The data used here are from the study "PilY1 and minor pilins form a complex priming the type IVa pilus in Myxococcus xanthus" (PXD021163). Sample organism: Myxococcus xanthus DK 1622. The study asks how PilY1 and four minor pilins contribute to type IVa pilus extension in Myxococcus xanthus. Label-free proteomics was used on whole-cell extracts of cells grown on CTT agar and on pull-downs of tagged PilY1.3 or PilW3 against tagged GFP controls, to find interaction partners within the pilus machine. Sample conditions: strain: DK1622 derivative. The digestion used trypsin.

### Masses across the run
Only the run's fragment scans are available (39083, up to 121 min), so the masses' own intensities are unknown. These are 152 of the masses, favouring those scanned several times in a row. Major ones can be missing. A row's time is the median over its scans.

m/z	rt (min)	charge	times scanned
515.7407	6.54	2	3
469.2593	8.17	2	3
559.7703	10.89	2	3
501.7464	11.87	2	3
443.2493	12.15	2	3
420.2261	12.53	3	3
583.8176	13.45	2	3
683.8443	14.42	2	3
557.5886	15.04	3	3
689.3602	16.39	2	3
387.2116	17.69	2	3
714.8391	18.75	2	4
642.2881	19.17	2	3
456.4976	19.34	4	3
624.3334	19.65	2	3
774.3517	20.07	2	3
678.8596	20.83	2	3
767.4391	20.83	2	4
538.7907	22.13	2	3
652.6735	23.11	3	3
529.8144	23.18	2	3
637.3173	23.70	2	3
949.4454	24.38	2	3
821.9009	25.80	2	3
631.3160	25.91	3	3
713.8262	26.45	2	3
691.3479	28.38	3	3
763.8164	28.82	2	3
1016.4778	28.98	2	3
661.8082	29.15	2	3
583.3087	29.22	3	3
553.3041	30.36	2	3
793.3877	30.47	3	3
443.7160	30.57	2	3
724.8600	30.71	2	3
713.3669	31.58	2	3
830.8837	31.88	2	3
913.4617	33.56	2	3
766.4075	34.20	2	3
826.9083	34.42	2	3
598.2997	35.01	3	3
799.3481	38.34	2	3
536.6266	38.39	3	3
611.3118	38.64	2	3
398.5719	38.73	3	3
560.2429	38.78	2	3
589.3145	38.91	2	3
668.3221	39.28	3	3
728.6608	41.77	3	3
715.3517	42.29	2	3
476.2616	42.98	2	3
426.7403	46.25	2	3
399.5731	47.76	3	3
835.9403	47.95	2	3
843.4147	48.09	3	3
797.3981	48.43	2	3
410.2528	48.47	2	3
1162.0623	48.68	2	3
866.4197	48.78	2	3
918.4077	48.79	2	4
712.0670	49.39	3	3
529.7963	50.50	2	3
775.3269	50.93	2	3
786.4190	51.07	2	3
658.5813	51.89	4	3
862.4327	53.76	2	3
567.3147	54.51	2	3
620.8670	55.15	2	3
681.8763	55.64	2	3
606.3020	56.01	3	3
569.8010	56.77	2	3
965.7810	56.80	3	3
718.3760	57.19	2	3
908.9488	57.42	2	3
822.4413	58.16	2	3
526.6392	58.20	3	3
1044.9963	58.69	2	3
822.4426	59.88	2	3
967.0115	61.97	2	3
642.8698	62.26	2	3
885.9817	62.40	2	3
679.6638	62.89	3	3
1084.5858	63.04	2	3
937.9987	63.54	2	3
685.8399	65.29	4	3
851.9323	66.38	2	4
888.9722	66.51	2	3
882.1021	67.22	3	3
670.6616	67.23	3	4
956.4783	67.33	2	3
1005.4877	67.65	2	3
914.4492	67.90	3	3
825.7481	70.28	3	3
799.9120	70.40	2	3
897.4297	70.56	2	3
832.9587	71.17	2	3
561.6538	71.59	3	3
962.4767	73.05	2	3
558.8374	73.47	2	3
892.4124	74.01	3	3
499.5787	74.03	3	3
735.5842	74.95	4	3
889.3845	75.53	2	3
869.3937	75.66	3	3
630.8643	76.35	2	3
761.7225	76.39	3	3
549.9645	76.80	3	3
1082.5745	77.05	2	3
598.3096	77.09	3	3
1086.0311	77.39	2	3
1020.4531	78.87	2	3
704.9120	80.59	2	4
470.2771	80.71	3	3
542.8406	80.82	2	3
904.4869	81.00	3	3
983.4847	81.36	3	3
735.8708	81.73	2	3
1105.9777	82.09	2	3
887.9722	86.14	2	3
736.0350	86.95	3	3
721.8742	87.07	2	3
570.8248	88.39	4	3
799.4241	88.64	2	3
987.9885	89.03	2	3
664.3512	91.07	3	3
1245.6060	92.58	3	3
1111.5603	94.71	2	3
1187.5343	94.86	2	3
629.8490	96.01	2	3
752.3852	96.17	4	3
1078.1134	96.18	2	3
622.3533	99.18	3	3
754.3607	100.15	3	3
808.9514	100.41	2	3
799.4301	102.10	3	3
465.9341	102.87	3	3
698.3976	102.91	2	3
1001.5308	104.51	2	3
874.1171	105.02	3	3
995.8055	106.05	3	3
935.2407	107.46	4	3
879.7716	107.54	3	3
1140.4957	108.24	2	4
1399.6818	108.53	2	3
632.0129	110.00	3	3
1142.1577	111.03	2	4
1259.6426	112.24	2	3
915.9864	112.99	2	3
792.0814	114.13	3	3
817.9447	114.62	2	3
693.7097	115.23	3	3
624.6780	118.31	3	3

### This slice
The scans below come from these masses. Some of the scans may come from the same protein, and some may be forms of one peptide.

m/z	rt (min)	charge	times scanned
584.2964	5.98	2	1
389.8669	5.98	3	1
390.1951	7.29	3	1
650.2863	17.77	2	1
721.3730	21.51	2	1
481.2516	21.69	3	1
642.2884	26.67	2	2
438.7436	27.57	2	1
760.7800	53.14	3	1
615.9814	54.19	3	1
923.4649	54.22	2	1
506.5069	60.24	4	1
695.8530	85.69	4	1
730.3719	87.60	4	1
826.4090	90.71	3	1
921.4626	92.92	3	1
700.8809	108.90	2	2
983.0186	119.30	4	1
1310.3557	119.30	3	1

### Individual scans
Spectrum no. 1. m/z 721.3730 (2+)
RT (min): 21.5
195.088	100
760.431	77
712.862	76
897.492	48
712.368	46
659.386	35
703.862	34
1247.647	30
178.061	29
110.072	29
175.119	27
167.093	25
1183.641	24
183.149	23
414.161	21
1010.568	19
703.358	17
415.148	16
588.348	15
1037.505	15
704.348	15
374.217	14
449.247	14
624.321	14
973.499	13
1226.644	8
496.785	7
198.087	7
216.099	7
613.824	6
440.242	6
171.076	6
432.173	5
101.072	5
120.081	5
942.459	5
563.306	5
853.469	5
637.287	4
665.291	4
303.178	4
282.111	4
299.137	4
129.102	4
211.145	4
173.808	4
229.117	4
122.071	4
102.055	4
Suggested sequence: QSTDLHTATLAQR
ID confidence: almost certain, 99%
Fragment assignments:
m/z 760.431: y7
m/z 712.862: parent-17(2+)
m/z 897.492: y8
m/z 712.368: parent-18(2+)
m/z 659.386: y6
m/z 110.072: H immonium
m/z 175.119: y1
m/z 414.161: b4-18
m/z 1010.568: y9
m/z 415.148: b4-17
m/z 588.348: y5
m/z 374.217: y3
m/z 449.247: y8(2+)
m/z 1226.644: y11
m/z 496.785: y9-18(2+)
m/z 198.087: b2-18
m/z 216.099: b2
m/z 613.824: y11(2+)
m/z 440.242: y8-18(2+)
m/z 432.173: b4
m/z 101.072: a1
m/z 563.306: y10(2+)
m/z 665.291: b6-17
m/z 303.178: y2
m/z 299.137: b3-18
m/z 229.117: int(DL)

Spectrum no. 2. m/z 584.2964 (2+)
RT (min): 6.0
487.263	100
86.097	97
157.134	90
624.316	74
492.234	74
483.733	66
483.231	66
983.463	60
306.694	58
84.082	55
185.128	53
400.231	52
Suggested sequence: ALGTSNHSPQR
ID confidence: highly likely, 90%
Fragment assignments:
m/z 487.263: y4
m/z 86.097: L/I immonium
m/z 157.134: a2
m/z 624.316: y5
m/z 492.234: y9(2+)
m/z 483.733: y9-18(2+) isotope
m/z 483.231: y9-18(2+)
m/z 983.463: y9
m/z 185.128: b2
m/z 400.231: y3

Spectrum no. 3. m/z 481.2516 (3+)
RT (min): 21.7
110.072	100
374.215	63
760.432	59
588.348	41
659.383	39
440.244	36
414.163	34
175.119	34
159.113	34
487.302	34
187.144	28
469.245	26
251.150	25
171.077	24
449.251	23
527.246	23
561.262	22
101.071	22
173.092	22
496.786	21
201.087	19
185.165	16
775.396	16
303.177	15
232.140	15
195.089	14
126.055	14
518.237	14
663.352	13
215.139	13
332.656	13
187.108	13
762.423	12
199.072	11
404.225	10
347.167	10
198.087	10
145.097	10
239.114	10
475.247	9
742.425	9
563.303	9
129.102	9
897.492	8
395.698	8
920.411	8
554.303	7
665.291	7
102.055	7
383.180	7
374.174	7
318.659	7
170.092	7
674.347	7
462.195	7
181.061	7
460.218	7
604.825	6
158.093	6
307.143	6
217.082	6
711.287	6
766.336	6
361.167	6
Same neutral mass as scan 1, at another charge and at about the same time. Recurring here: that scan's y2, y3, y5, y6, y7, y8, y8(2+) and y10(2+).
Suggested sequence: QSTDLHTATLAQR
ID confidence: almost certain, 99%
Fragment assignments:
m/z 110.072: H immonium
m/z 374.215: y3
m/z 760.432: y7
m/z 588.348: y5
m/z 659.383: y6
m/z 440.244: y8-18(2+)
m/z 414.163: b4-18
m/z 175.119: y1
m/z 487.302: y4
m/z 187.144: int(TL-28)
m/z 251.150: int(LH)
m/z 449.251: y8(2+)
m/z 527.246: b5-18
m/z 101.071: a1
m/z 173.092: int(TA)
m/z 496.786: y9-18(2+)
m/z 303.177: y2
m/z 215.139: int(TL)
m/z 332.656: b6-18(2+)
m/z 199.072: b2-17
m/z 198.087: b2-18
m/z 145.097: int(TA-28)
m/z 239.114: int(HT)
m/z 475.247: parent-18(3+)
m/z 742.425: y7-18
m/z 563.303: y10(2+)
m/z 897.492: y8
m/z 554.303: y10-18(2+)
m/z 665.291: b6-17
m/z 383.180: b7-18(2+)
m/z 604.825: y11-18(2+)
m/z 158.093: y1-17
m/z 217.082: int(TD)
m/z 766.336: b7-17

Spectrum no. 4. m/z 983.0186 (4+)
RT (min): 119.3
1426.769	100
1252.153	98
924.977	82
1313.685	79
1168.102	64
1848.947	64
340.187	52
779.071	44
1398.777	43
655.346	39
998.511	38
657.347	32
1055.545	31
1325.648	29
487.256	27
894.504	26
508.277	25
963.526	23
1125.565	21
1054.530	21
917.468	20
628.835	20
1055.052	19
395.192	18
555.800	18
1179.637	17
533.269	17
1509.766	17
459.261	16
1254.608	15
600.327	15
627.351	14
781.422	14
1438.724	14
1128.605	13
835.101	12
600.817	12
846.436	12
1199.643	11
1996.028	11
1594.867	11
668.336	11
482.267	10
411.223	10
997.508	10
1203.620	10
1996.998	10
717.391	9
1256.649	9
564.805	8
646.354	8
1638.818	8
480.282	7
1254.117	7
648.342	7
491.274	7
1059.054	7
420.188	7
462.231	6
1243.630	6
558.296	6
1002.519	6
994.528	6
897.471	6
Suggested sequence: VAERPDILSFAGGLPAPELFPLEAIAEAHAEALATEGR
ID confidence: almost certain, 99%
Fragment assignments:
m/z 1426.769: b14
m/z 1252.153: y24(2+)
m/z 924.977: y18(2+)
m/z 1313.685: b13
m/z 1168.102: y22(2+)
m/z 1848.947: y18
m/z 340.187: int(PEL)
m/z 779.071: y22(3+)
m/z 1398.777: a14
m/z 655.346: int(PAPELF)
m/z 998.511: y19(2+)
m/z 657.347: b13(2+)
m/z 1055.545: y20(2+) isotope
m/z 1325.648: y13
m/z 487.256: int(PELF)
m/z 894.504: b8
m/z 508.277: int(PAPEL)
m/z 963.526: b9-18
m/z 1125.565: y11
m/z 1054.530: y10
m/z 917.468: y9
m/z 628.835: b12(2+)
m/z 1055.052: y20(2+)
m/z 395.192: int(PAPE)
m/z 555.800: b10-18(2+)
m/z 533.269: y5
m/z 1509.766: y15
m/z 1254.608: y12
m/z 600.327: b11(2+)
m/z 781.422: b7
m/z 1438.724: y14
m/z 1128.605: b10
m/z 835.101: y24(3+)
m/z 846.436: y8
m/z 1199.643: b11
m/z 1996.028: y19
m/z 1594.867: b16
m/z 668.336: b6
m/z 482.267: b9-18(2+)
m/z 411.223: int(APEL)
m/z 1203.620: y23(2+)
m/z 717.391: y7
m/z 564.805: b10(2+)
m/z 646.354: y6
m/z 1638.818: y16
m/z 648.342: b13-18(2+)
m/z 491.274: b9(2+)
m/z 462.231: y4
m/z 1243.630: y24-17(2+)

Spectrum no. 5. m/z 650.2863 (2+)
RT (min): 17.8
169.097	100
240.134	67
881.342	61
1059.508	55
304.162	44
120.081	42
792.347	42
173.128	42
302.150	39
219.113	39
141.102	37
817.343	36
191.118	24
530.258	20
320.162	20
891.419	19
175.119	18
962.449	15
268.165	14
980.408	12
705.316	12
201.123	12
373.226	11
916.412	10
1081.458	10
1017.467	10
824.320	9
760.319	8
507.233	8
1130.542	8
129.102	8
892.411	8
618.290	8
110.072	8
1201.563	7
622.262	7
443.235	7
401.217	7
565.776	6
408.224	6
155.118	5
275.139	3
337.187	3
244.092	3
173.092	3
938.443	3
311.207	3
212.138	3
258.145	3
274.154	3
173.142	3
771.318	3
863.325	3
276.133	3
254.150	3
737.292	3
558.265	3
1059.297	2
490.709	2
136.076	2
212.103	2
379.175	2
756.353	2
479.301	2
Suggested sequence: FATVGSDDQGM(ox)R
ID confidence: almost certain, 99%
Fragment assignments:
m/z 240.134: int(TVG-18)
m/z 881.342: y8
m/z 120.081: F immonium
m/z 302.150: b3-18
m/z 219.113: b2
m/z 817.343: y8-64
m/z 191.118: a2
m/z 320.162: b3
m/z 175.119: y1
m/z 980.408: y9
m/z 916.412: y9-64
m/z 1081.458: y10
m/z 1017.467: y10-64
m/z 824.320: y7
m/z 760.319: y7-64
m/z 507.233: y4
m/z 618.290: parent-64(2+)
m/z 622.262: y5
m/z 443.235: y4-64
m/z 401.217: b4-18
m/z 258.145: int(TVG)
m/z 863.325: y8-18
m/z 737.292: y6
m/z 558.265: y5-64
m/z 490.709: y9(2+)
m/z 379.175: y3

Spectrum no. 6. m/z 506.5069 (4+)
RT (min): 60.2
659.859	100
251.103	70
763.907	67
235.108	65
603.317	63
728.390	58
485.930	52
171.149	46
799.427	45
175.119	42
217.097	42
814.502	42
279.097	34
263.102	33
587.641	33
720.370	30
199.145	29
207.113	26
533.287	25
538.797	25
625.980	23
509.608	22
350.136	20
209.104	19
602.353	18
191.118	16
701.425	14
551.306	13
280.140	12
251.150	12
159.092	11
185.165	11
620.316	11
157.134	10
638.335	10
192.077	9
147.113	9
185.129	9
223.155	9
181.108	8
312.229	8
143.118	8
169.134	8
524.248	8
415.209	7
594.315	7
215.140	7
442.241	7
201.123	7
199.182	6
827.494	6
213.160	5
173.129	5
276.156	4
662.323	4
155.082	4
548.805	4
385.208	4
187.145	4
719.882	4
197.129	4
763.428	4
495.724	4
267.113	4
Suggested sequence: FDYAAHLESLRPVYGER
ID confidence: almost certain, 99%
Fragment assignments:
m/z 659.859: y11(2+)
m/z 251.103: int(DY-28)
m/z 763.907: y13(2+)
m/z 235.108: a2
m/z 603.317: y10(2+)
m/z 728.390: y12(2+)
m/z 485.930: y12(3+)
m/z 799.427: y14(2+)
m/z 175.119: y1
m/z 279.097: int(DY)
m/z 263.102: b2
m/z 587.641: y15(3+)
m/z 720.370: y6
m/z 533.287: y14(3+)
m/z 538.797: y9(2+)
m/z 625.980: y16(3+)
m/z 509.608: y13(3+)
m/z 350.136: int(DYA)
m/z 209.104: int(AH)
m/z 280.140: int(AAH)
m/z 251.150: int(HL)
m/z 223.155: int(HL-28)
m/z 181.108: int(AH-28)
m/z 169.134: int(PV-28)
m/z 524.248: y4
m/z 594.315: y10-18(2+)
m/z 201.123: int(SL)
m/z 173.129: int(SL-28)
m/z 719.882: y12-17(2+)
m/z 197.129: int(PV)
Further peaks fit a co-eluting peptide: VVLVGDLVAK, charge 2, m/z 506.83; its peaks: y1 147.113, b2 199.145, b3 312.229, y6 602.353, y7 701.425, y8 814.502

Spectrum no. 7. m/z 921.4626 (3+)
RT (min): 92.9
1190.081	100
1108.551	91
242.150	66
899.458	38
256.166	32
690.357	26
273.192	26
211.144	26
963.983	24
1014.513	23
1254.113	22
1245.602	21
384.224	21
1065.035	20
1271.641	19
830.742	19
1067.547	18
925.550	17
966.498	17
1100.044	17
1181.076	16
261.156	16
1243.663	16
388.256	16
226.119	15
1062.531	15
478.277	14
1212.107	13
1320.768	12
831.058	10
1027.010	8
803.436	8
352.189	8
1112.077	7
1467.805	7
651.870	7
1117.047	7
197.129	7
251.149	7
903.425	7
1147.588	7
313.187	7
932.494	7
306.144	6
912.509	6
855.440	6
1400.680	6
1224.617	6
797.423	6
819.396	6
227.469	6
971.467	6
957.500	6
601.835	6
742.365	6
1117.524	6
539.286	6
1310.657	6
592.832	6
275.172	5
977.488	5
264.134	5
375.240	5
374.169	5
Suggested sequence: AALQYSTTEGFGPLREWIC(cam)GHLQK
ID confidence: almost certain, 99%
Fragment assignments:
m/z 1190.081: y20(2+)
m/z 1108.551: y19(2+)
m/z 242.150: int(LQ)
m/z 899.458: y15(2+)
m/z 256.166: b3
m/z 211.144: int(PL)
m/z 963.983: y16(2+)
m/z 1014.513: y17(2+)
m/z 1254.113: y21(2+)
m/z 1245.602: y21-17(2+)
m/z 384.224: b4
m/z 1065.035: y18(2+)
m/z 1100.044: y19-17(2+)
m/z 1181.076: y20-18(2+)
m/z 388.256: y3
m/z 251.149: int(HL)
m/z 313.187: int(ALQ)
m/z 797.423: y13(2+)
m/z 819.396: b8-17
m/z 742.365: y6
m/z 1310.657: y22(2+)
m/z 275.172: y2

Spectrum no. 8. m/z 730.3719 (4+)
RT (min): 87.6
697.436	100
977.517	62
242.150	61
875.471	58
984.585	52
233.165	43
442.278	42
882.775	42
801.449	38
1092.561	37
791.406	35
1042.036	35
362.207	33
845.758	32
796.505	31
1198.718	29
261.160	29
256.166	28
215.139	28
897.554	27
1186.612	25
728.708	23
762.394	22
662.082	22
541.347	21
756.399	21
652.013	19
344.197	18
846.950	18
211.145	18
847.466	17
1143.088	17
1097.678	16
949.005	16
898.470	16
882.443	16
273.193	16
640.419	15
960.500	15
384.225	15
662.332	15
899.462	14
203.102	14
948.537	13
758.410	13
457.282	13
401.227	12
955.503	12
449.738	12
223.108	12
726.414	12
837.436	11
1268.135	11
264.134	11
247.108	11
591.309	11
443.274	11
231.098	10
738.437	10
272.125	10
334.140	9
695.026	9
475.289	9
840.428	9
Against scan 7, this peptide measures about 156.09 Da heavier. Shared peaks include that scan's b3 and b4. Shifted by that mass, divided by the ion's charge: scan 7's y6 to 898.470 (y7 here), y13(2+) to 875.471 (y14(2+) here), y15(2+) to 977.517 (y16(2+) here), y16(2+) to 1042.036 (y17(2+) here), y17(2+) to 1092.561 (y18(2+) here).
Suggested sequence: AALQYSTTEGFGPLREWIC(cam)GHLQKR
ID confidence: almost certain, 99%
Fragment assignments:
m/z 977.517: y16(2+)
m/z 875.471: y14(2+)
m/z 1092.561: y18(2+)
m/z 791.406: y20(3+)
m/z 1042.036: y17(2+)
m/z 845.758: y21(3+)
m/z 256.166: b3
m/z 1186.612: y20(2+)
m/z 728.708: y18(3+)
m/z 762.394: y19(3+)
m/z 652.013: y16(3+)
m/z 1143.088: y19(2+)
m/z 949.005: y15(2+)
m/z 898.470: y7
m/z 384.225: b4
m/z 449.738: y7(2+)
m/z 1268.135: y21(2+)
m/z 738.437: y6
m/z 334.140: int(EGF)
m/z 695.026: y17(3+)

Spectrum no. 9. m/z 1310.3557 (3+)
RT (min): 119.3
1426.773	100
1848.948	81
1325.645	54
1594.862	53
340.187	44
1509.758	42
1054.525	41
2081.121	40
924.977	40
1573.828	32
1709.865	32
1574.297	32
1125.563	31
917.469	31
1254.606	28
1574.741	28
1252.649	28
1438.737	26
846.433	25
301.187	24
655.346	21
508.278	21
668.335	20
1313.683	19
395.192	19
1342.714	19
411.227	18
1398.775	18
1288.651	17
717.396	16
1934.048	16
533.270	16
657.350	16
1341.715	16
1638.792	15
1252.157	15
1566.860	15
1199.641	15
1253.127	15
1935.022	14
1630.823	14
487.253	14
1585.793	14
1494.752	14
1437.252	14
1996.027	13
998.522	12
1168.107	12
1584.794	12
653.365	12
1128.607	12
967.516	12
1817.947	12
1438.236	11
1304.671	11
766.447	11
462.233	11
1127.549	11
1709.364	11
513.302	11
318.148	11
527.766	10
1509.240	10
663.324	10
The same neutral mass as scan 4, at another charge and at about the same time. Recurring here: scan 4's y15, y16, y18, y18(2+), y19, y19(2+), y22(2+) and y24(2+).
Suggested sequence: VAERPDILSFAGGLPAPELFPLEAIAEAHAEALATEGR
ID confidence: almost certain, 99%
Fragment assignments:
m/z 1426.773: b14
m/z 1848.948: y18
m/z 1325.645: y13
m/z 1594.862: b16
m/z 340.187: int(PEL)
m/z 1509.758: y15
m/z 1054.525: y10
m/z 2081.121: b20
m/z 924.977: y18(2+)
m/z 1125.563: y11
m/z 917.469: y9
m/z 1254.606: y12
m/z 1252.649: y24(2+) isotope
m/z 1438.737: y14
m/z 846.433: y8
m/z 655.346: int(PAPELF)
m/z 508.278: int(PAPEL)
m/z 668.335: b6
m/z 1313.683: b13
m/z 395.192: int(PAPE)
m/z 411.227: int(APEL)
m/z 1398.775: a14
m/z 717.396: y7
m/z 1934.048: b19
m/z 533.270: y5
m/z 657.350: b13(2+)
m/z 1638.792: y16
m/z 1252.157: y24(2+)
m/z 1566.860: a16
m/z 1199.641: b11
m/z 487.253: int(PELF)
m/z 1996.027: y19
m/z 998.522: y19(2+)
m/z 1168.107: y22(2+)
m/z 1128.607: b10
m/z 967.516: b19(2+)
m/z 1304.671: parent-17(3+)
m/z 462.233: y4
m/z 527.766: y10(2+)
m/z 663.324: y13(2+)

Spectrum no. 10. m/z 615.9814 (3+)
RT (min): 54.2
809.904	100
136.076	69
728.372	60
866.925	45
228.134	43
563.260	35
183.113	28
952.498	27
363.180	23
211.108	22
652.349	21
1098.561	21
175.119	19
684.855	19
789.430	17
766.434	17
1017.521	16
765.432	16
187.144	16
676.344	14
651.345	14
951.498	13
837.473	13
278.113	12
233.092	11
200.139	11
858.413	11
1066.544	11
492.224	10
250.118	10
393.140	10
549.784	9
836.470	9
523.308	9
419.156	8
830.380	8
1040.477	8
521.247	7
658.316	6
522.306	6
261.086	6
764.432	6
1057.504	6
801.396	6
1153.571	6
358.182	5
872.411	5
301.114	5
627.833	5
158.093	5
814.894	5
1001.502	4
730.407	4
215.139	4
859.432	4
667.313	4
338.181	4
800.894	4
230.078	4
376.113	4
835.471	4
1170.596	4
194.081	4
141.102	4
Suggested sequence: LNYSNRPPDLIAEGMR
ID confidence: almost certain, 99%
Fragment assignments:
m/z 809.904: y14(2+)
m/z 136.076: Y immonium
m/z 728.372: y13(2+)
m/z 866.925: y15(2+)
m/z 228.134: b2
m/z 563.260: y5
m/z 363.180: y3
m/z 211.108: b2-17
m/z 1098.561: y10
m/z 175.119: y1
m/z 684.855: y12(2+)
m/z 789.430: y7
m/z 676.344: y6
m/z 278.113: int(NY)
m/z 200.139: a2
m/z 858.413: y15-17(2+)
m/z 492.224: y4
m/z 250.118: int(NY-28)
m/z 549.784: y10(2+)
m/z 1040.477: b9-17
m/z 521.247: int(YSNR)
m/z 1057.504: b9
m/z 801.396: y14-17(2+)
m/z 1153.571: b10-17
m/z 358.182: int(SNR)
m/z 627.833: y11(2+)
m/z 158.093: y1-17
m/z 1001.502: y9
m/z 800.894: y14-18(2+)
m/z 1170.596: b10

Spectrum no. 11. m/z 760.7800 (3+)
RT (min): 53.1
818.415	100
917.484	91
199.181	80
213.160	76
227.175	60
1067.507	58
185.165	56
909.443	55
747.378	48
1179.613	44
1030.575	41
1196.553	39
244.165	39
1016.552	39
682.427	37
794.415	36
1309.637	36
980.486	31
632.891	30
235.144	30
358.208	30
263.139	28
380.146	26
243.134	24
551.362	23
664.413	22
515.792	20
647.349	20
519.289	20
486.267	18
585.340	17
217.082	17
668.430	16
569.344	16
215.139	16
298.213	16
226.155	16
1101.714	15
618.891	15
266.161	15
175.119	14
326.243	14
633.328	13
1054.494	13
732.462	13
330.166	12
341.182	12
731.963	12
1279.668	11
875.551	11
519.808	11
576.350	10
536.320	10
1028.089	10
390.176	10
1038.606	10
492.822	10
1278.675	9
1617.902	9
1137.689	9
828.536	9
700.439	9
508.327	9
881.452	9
Suggested sequence: LLATHKPKLVYVVANFQNPK
ID confidence: almost certain, 99%
Fragment assignments:
m/z 818.415: y7
m/z 917.484: y8
m/z 199.181: a2
m/z 213.160: int(LV)
m/z 227.175: b2
m/z 185.165: int(LV-28)
m/z 747.378: y6
m/z 1179.613: y10
m/z 244.165: y2
m/z 1016.552: y9
m/z 682.427: b12(2+)
m/z 632.891: b11(2+)
m/z 235.144: int(VY-28)
m/z 358.208: y3
m/z 263.139: int(VY)
m/z 551.362: b10(2+)
m/z 664.413: b6
m/z 486.267: y4
m/z 298.213: b3
m/z 226.155: y2-18
m/z 1101.714: b10
m/z 266.161: int(HK)
m/z 732.462: b13(2+) isotope
m/z 341.182: y3-17
m/z 731.963: b13(2+)
m/z 1279.668: y11 isotope
m/z 536.320: b5
m/z 390.176: int(NFQ)
m/z 492.822: b9-18(2+)
m/z 1278.675: y11
m/z 700.439: int(PKLVYV)
m/z 508.327: a5

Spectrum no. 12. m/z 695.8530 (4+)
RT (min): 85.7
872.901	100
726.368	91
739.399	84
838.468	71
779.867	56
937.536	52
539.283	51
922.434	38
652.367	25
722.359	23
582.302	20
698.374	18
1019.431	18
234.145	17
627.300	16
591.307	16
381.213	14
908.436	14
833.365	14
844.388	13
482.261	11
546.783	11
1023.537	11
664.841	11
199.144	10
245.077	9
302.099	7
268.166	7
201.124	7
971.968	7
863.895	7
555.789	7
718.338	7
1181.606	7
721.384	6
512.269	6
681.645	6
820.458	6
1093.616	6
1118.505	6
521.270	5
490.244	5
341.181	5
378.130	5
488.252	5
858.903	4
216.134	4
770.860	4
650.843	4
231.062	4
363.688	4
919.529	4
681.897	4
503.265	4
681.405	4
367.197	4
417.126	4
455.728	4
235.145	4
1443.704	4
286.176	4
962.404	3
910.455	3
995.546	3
Suggested sequence: FRGEHVPSLSAFDDEGVVVSLGTFSK
ID confidence: almost certain, 99%
Fragment assignments:
m/z 872.901: b16(2+)
m/z 726.368: b6
m/z 739.399: y7
m/z 838.468: y8
m/z 779.867: b14(2+)
m/z 937.536: y9
m/z 539.283: y5
m/z 922.434: b17(2+)
m/z 652.367: y6
m/z 722.359: b13(2+)
m/z 582.302: b11-18(2+)
m/z 698.374: a6
m/z 234.145: y2
m/z 627.300: b5
m/z 591.307: b11(2+)
m/z 381.213: y3
m/z 844.388: b15(2+)
m/z 482.261: y4
m/z 546.783: b10-18(2+)
m/z 1023.537: b9
m/z 664.841: b12(2+)
m/z 199.144: int(VV)
m/z 245.077: int(DE)
m/z 302.099: int(DEG)
m/z 268.166: int(VVS-18)
m/z 201.124: int(SL)
m/z 971.968: b18(2+)
m/z 863.895: b16-18(2+)
m/z 555.789: b10(2+)
m/z 1181.606: b11
m/z 721.384: y7-18
m/z 512.269: b9(2+)
m/z 820.458: y8-18
m/z 1093.616: y11
m/z 521.270: y5-18
m/z 490.244: b4
m/z 378.130: int(FDD)
m/z 216.134: y2-18
m/z 770.860: b14-18(2+)
m/z 231.062: int(DD)
m/z 363.688: b6(2+)
m/z 919.529: y9-18
m/z 503.265: b9-18(2+)
m/z 417.126: int(DDEG)
m/z 455.728: b8(2+)
m/z 1443.704: b13
m/z 286.176: int(VVS)
m/z 910.455: b8
m/z 995.546: a9

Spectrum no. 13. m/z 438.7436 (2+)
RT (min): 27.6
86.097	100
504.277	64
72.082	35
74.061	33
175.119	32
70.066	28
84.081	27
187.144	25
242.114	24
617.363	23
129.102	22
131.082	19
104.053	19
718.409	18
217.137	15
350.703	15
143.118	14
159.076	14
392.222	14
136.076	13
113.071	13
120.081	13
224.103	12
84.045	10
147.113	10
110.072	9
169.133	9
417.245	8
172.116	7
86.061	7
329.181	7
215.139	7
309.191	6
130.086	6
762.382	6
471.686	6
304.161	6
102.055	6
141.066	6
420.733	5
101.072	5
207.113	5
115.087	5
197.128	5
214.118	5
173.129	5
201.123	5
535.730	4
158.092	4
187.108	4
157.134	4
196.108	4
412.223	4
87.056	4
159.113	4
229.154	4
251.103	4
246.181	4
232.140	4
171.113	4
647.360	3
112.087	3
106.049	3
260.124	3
Suggested sequence: GTTLSLER
ID confidence: almost certain, 99%
Fragment assignments:
m/z 86.097: L/I immonium
m/z 504.277: y4
m/z 74.061: T immonium
m/z 175.119: y1
m/z 187.144: int(TL-28)
m/z 242.114: b3-18
m/z 617.363: y5
m/z 131.082: a2
m/z 718.409: y6
m/z 350.703: y6-18(2+)
m/z 159.076: b2
m/z 84.045: E-18 immonium
m/z 417.245: y3
m/z 215.139: int(TL)
m/z 304.161: y2
m/z 102.055: E immonium
m/z 141.066: b2-18
m/z 197.128: int(TL-18)
m/z 173.129: int(LS-28)
m/z 201.123: int(LS)
m/z 158.092: y1-17
m/z 112.087: R-17 immonium
m/z 260.124: b3

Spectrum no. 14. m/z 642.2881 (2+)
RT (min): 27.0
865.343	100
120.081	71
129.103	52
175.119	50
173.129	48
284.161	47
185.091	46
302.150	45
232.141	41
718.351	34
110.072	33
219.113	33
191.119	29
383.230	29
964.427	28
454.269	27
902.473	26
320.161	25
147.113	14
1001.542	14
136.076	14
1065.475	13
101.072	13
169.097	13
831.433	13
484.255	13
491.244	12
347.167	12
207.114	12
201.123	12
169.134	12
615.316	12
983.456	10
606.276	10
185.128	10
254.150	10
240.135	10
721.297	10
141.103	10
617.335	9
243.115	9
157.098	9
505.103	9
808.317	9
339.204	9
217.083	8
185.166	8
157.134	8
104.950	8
Relative to scan 5, this peptide measures about 16.00 Da lighter. The peaks in common include scan 5's b2, b3 and y1. Moved by the same mass: scan 5's y4 to 491.244, y5 to 606.276, y6 to 721.297, y7 to 808.317, y8 to 865.343.
Suggested sequence: FATVGSDDQGMR
ID confidence: almost certain, 99%
Fragment assignments:
m/z 865.343: y8
m/z 120.081: F immonium
m/z 175.119: y1
m/z 302.150: b3-18
m/z 219.113: b2
m/z 191.119: a2
m/z 964.427: y9
m/z 320.161: b3
m/z 1065.475: y10
m/z 101.072: Q immonium
m/z 491.244: y4
m/z 606.276: y5
m/z 721.297: y6
m/z 808.317: y7

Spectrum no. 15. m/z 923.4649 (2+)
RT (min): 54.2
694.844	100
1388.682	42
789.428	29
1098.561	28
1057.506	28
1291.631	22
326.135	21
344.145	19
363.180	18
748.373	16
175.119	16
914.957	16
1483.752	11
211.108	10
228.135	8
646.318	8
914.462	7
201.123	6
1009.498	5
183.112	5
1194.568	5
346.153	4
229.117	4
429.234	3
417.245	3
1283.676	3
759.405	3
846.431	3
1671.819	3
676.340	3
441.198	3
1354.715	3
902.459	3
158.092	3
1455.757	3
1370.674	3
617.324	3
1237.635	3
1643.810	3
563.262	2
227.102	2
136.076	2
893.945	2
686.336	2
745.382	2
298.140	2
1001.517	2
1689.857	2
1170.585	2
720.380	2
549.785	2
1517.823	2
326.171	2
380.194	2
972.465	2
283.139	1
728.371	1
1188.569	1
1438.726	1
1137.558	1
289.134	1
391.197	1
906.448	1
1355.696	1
The same neutral mass as scan 10, at another charge and at about the same time. The peaks in common include that scan's y3, y5, y6, y7, y9, y10, y10(2+) and y13(2+).
Suggested sequence: LNYSNRPPDLIAEGMR
ID confidence: almost certain, 99%
Fragment assignments:
m/z 789.428: y7
m/z 1098.561: y10
m/z 1057.506: b9
m/z 363.180: y3
m/z 748.373: b6
m/z 175.119: y1
m/z 914.957: parent-17(2+)
m/z 1483.752: b13
m/z 211.108: b2-17
m/z 228.135: b2
m/z 914.462: parent-18(2+)
m/z 201.123: int(DL-28)
m/z 346.153: y3-17
m/z 229.117: int(DL)
m/z 1283.676: b11
m/z 1671.819: b15
m/z 676.340: y6
m/z 1354.715: b12
m/z 158.092: y1-17
m/z 1455.757: y13
m/z 1237.635: y11-17
m/z 1643.810: a15
m/z 563.262: y5
m/z 136.076: Y immonium
m/z 1001.517: y9
m/z 1170.585: b10
m/z 720.380: a6
m/z 549.785: y10(2+)
m/z 326.171: int(PDL)
m/z 728.371: y13(2+)
m/z 1438.726: y13-17
m/z 289.134: y2-17
m/z 391.197: b3

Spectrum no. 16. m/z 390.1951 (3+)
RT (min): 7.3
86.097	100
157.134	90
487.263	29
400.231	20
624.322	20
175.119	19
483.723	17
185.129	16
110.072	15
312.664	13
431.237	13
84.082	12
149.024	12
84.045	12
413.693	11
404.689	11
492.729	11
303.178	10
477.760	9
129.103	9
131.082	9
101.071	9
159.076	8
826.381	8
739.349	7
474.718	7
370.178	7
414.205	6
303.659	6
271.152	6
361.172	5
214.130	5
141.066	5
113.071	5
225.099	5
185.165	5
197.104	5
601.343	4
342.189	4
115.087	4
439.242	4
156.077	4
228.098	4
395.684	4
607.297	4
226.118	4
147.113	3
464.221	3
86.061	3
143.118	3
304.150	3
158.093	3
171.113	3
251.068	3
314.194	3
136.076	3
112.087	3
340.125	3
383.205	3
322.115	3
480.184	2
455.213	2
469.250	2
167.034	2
Compared with scan 2, this peptide measures about 0.99 Da heavier. Shared peaks include that scan's b2, y3, y4 and y5. Moved by the same mass, divided by the ion's charge: scan 2's y9(2+) to 492.729.
Suggested sequence: ALGTSN(deam)HSPQR
ID confidence: almost certain, 99%
Fragment assignments:
m/z 86.097: L/I immonium
m/z 157.134: a2
m/z 487.263: y4
m/z 400.231: y3
m/z 624.322: y5
m/z 175.119: y1
m/z 483.723: y9-18(2+)
m/z 185.129: b2
m/z 110.072: H immonium
m/z 312.664: y5(2+)
m/z 84.045: Q-17 immonium
m/z 413.693: y7(2+)
m/z 404.689: y7-18(2+)
m/z 492.729: y9(2+)
m/z 303.178: y2
m/z 131.082: int(GT-28)
m/z 101.071: Q immonium
m/z 159.076: int(GT)
m/z 826.381: y7
m/z 739.349: y6
m/z 370.178: y6(2+)
m/z 303.659: y5-18(2+)
m/z 361.172: y6-18(2+)
m/z 141.066: int(GT-18)
m/z 225.099: int(HS)
m/z 197.104: int(HS-28)
m/z 607.297: y5-17
m/z 226.118: int(PQ)
m/z 464.221: y8(2+)
m/z 143.118: int(LG-28)
m/z 304.150: y5-17(2+)
m/z 158.093: y1-17
m/z 171.113: int(LG)
m/z 112.087: R-17 immonium
m/z 340.125: int(SN(deam)H)
m/z 383.205: y3-17
m/z 322.115: int(SN(deam)H-18)
m/z 455.213: y8-18(2+)
m/z 469.250: y4-18

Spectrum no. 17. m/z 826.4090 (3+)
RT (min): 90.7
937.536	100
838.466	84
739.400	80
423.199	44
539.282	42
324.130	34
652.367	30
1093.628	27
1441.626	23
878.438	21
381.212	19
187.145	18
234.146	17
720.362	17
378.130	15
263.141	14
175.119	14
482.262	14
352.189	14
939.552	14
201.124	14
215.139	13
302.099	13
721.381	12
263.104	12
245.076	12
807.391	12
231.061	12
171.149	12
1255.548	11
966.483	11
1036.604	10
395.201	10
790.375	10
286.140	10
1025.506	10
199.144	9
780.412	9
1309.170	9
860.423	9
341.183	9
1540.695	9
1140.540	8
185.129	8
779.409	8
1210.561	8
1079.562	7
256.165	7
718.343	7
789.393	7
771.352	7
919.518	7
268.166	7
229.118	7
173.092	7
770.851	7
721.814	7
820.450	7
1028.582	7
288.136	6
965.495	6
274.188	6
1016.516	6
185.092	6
Relative to scan 12, the neutral mass is about 303.18 Da lighter. The peaks in common include scan 12's y3, y4, y5, y6, y7, y8, y9 and y11. Shifted by that mass: scan 12's b5 to 324.130 (b3 here), b6 to 423.199 (b4 here), b9 to 720.362 (b7 here), b11 to 878.438 (b9 here), b13 to 1140.540 (b11 here).
Suggested sequence: GEHVPSLSAFDDEGVVVSLGTFSK
ID confidence: almost certain, 99%
Fragment assignments:
m/z 937.536: y9
m/z 838.466: y8
m/z 739.400: y7
m/z 423.199: b4
m/z 539.282: y5
m/z 324.130: b3
m/z 652.367: y6
m/z 1093.628: y11
m/z 1441.626: b14
m/z 878.438: b9
m/z 381.212: y3
m/z 234.146: y2
m/z 720.362: b7
m/z 378.130: int(FDD)
m/z 482.262: y4
m/z 201.124: int(SL)
m/z 302.099: int(DEG)
m/z 263.104: int(FD)
m/z 245.076: int(DE)
m/z 231.061: int(DD)
m/z 171.149: int(VV-28)
m/z 1036.604: y10
m/z 395.201: b8-18(2+)
m/z 286.140: int(EGV)
m/z 1025.506: b10
m/z 199.144: int(VV)
m/z 860.423: b9-18
m/z 1540.695: b15
m/z 1140.540: b11
m/z 256.165: int(GVV)
m/z 789.393: b8-18
m/z 771.352: b15(2+) isotope
m/z 919.518: y9-18
m/z 770.851: b15(2+)
m/z 820.450: y8-18
m/z 185.092: int(PS)

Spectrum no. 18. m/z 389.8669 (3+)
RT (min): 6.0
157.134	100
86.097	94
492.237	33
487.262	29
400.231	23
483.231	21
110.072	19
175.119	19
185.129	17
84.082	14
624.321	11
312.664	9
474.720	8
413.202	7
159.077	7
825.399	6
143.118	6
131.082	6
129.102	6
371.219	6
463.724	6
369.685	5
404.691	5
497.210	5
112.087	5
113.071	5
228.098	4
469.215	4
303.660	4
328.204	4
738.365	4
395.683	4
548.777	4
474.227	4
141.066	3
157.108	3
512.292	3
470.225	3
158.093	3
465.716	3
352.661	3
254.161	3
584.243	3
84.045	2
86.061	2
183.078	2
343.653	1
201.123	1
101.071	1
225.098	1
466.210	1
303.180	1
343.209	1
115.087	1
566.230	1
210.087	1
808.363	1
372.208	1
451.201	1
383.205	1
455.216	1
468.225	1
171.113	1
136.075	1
The same neutral mass as scan 2, at another charge and at about the same time. The peaks in common include that scan's b2, y3, y4, y5 and y9(2+).
Suggested sequence: ALGTSNHSPQR
ID confidence: almost certain, 99%
Fragment assignments:
m/z 157.134: a2
m/z 86.097: L/I immonium
m/z 492.237: y9(2+)
m/z 487.262: y4
m/z 400.231: y3
m/z 483.231: y9-18(2+)
m/z 110.072: H immonium
m/z 175.119: y1
m/z 185.129: b2
m/z 624.321: y5
m/z 312.664: y5(2+)
m/z 413.202: y7(2+)
m/z 159.077: int(GT)
m/z 825.399: y7
m/z 143.118: int(LG-28)
m/z 131.082: int(GT-28)
m/z 463.724: y8(2+)
m/z 369.685: y6(2+)
m/z 404.691: y7-17(2+)
m/z 112.087: R-17 immonium
m/z 303.660: y5-18(2+)
m/z 738.365: y6
m/z 548.777: y10(2+)
m/z 141.066: int(GT-18)
m/z 157.108: y1-18
m/z 158.093: y1-17
m/z 84.045: Q-17 immonium
m/z 101.071: Q immonium
m/z 225.098: int(HS)
m/z 303.180: y2
m/z 808.363: y7-17
m/z 383.205: y3-17
m/z 455.216: y8-17(2+)
m/z 171.113: int(LG)

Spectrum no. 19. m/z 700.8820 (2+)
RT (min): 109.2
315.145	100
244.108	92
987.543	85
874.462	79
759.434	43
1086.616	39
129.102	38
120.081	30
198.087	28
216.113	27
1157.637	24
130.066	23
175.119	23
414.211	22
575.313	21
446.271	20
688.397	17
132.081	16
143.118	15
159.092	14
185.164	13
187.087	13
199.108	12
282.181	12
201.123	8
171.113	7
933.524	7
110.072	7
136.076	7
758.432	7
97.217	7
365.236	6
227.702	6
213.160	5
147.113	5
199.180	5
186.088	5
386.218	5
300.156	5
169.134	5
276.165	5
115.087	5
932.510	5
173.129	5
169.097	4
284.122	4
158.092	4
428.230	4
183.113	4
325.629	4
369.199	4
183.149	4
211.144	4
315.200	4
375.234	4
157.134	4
Suggested sequence: GWAVIDALEAVTR
ID confidence: almost certain, 99%
Fragment assignments:
m/z 315.145: b3
m/z 244.108: b2
m/z 987.543: y9
m/z 874.462: y8
m/z 759.434: y7
m/z 1086.616: y10
m/z 216.113: a2
m/z 175.119: y1
m/z 414.211: b4
m/z 575.313: y5
m/z 446.271: y4
m/z 688.397: y6
m/z 143.118: int(AV-28)
m/z 159.092: W immonium
m/z 185.164: int(VI-28)
m/z 201.123: int(VT)
m/z 171.113: int(AV)
m/z 213.160: int(VI)
m/z 386.218: a4
m/z 300.156: int(IDA)
m/z 276.165: y2
m/z 173.129: int(VT-28)
m/z 158.092: y1-17
m/z 183.113: int(VT-18)
m/z 375.234: y3

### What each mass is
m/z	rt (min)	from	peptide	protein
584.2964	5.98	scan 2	ALGTSNHSPQR	Oxidoreductase, aldo/keto reductase family (Q1DFB1)
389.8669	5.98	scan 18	ALGTSNHSPQR	Oxidoreductase, aldo/keto reductase family (Q1DFB1)
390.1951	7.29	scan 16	ALGTSN(deam)HSPQR	Oxidoreductase, aldo/keto reductase family (Q1DFB1)
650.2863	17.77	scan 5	FATVGSDDQGM(ox)R	Aminotransferase, class I and II family protein (Q1DFS9)
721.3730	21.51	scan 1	QSTDLHTATLAQR	Aminotransferase, class I and II family protein (Q1DFS9)
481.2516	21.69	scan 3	QSTDLHTATLAQR	Aminotransferase, class I and II family protein (Q1DFS9)
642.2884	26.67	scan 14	FATVGSDDQGMR	Aminotransferase, class I and II family protein (Q1DFS9)
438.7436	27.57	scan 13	GTTLSLER	Aminotransferase, class I and II family protein (Q1DFS9)
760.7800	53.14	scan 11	LLATHKPKLVYVVANFQNPK	Aminotransferase, class I and II family protein (Q1DFS9)
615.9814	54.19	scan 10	LNYSNRPPDLIAEGMR	Aminotransferase, class I and II family protein (Q1DFS9)
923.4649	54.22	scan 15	LNYSNRPPDLIAEGMR	Aminotransferase, class I and II family protein (Q1DFS9)
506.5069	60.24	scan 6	FDYAAHLESLRPVYGER	Aminotransferase, class I and II family protein (Q1DFS9)
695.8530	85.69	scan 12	FRGEHVPSLSAFDDEGVVVSLGTFSK	Aminotransferase, class I and II family protein (Q1DFS9)
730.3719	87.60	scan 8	AALQYSTTEGFGPLREWIC(cam)GHLQKR	Aminotransferase, class I and II family protein (Q1DFS9)
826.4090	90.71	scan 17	GEHVPSLSAFDDEGVVVSLGTFSK	Aminotransferase, class I and II family protein (Q1DFS9)
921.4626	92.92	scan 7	AALQYSTTEGFGPLREWIC(cam)GHLQK	Aminotransferase, class I and II family protein (Q1DFS9)
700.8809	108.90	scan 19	GWAVIDALEAVTR	Oxidoreductase, aldo/keto reductase family (Q1DFB1)
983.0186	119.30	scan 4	VAERPDILSFAGGLPAPELFPLEAIAEAHAEALATEGR	Aminotransferase, class I and II family protein (Q1DFS9)
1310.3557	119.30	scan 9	VAERPDILSFAGGLPAPELFPLEAIAEAHAEALATEGR	Aminotransferase, class I and II family protein (Q1DFS9)

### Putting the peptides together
- Scans 1, 3, 4, 5, 6, 7, 8, 9, 10, 11, 12, 13, 14, 15 and 17: 11 peptides of Aminotransferase, class I and II family protein (MXAN_0212, Q1DFS9). These scans cover residues 36-98, 152-163, 170-197, 223-248, 274-286, 295-311 and 380-395 of its 406 residues.
- Scans 2, 16, 18 and 19: 2 peptides of Oxidoreductase, aldo/keto reductase family (MXAN_0391, Q1DFB1). These scans cover residues 157-167 and 252-264 of its 325 residues.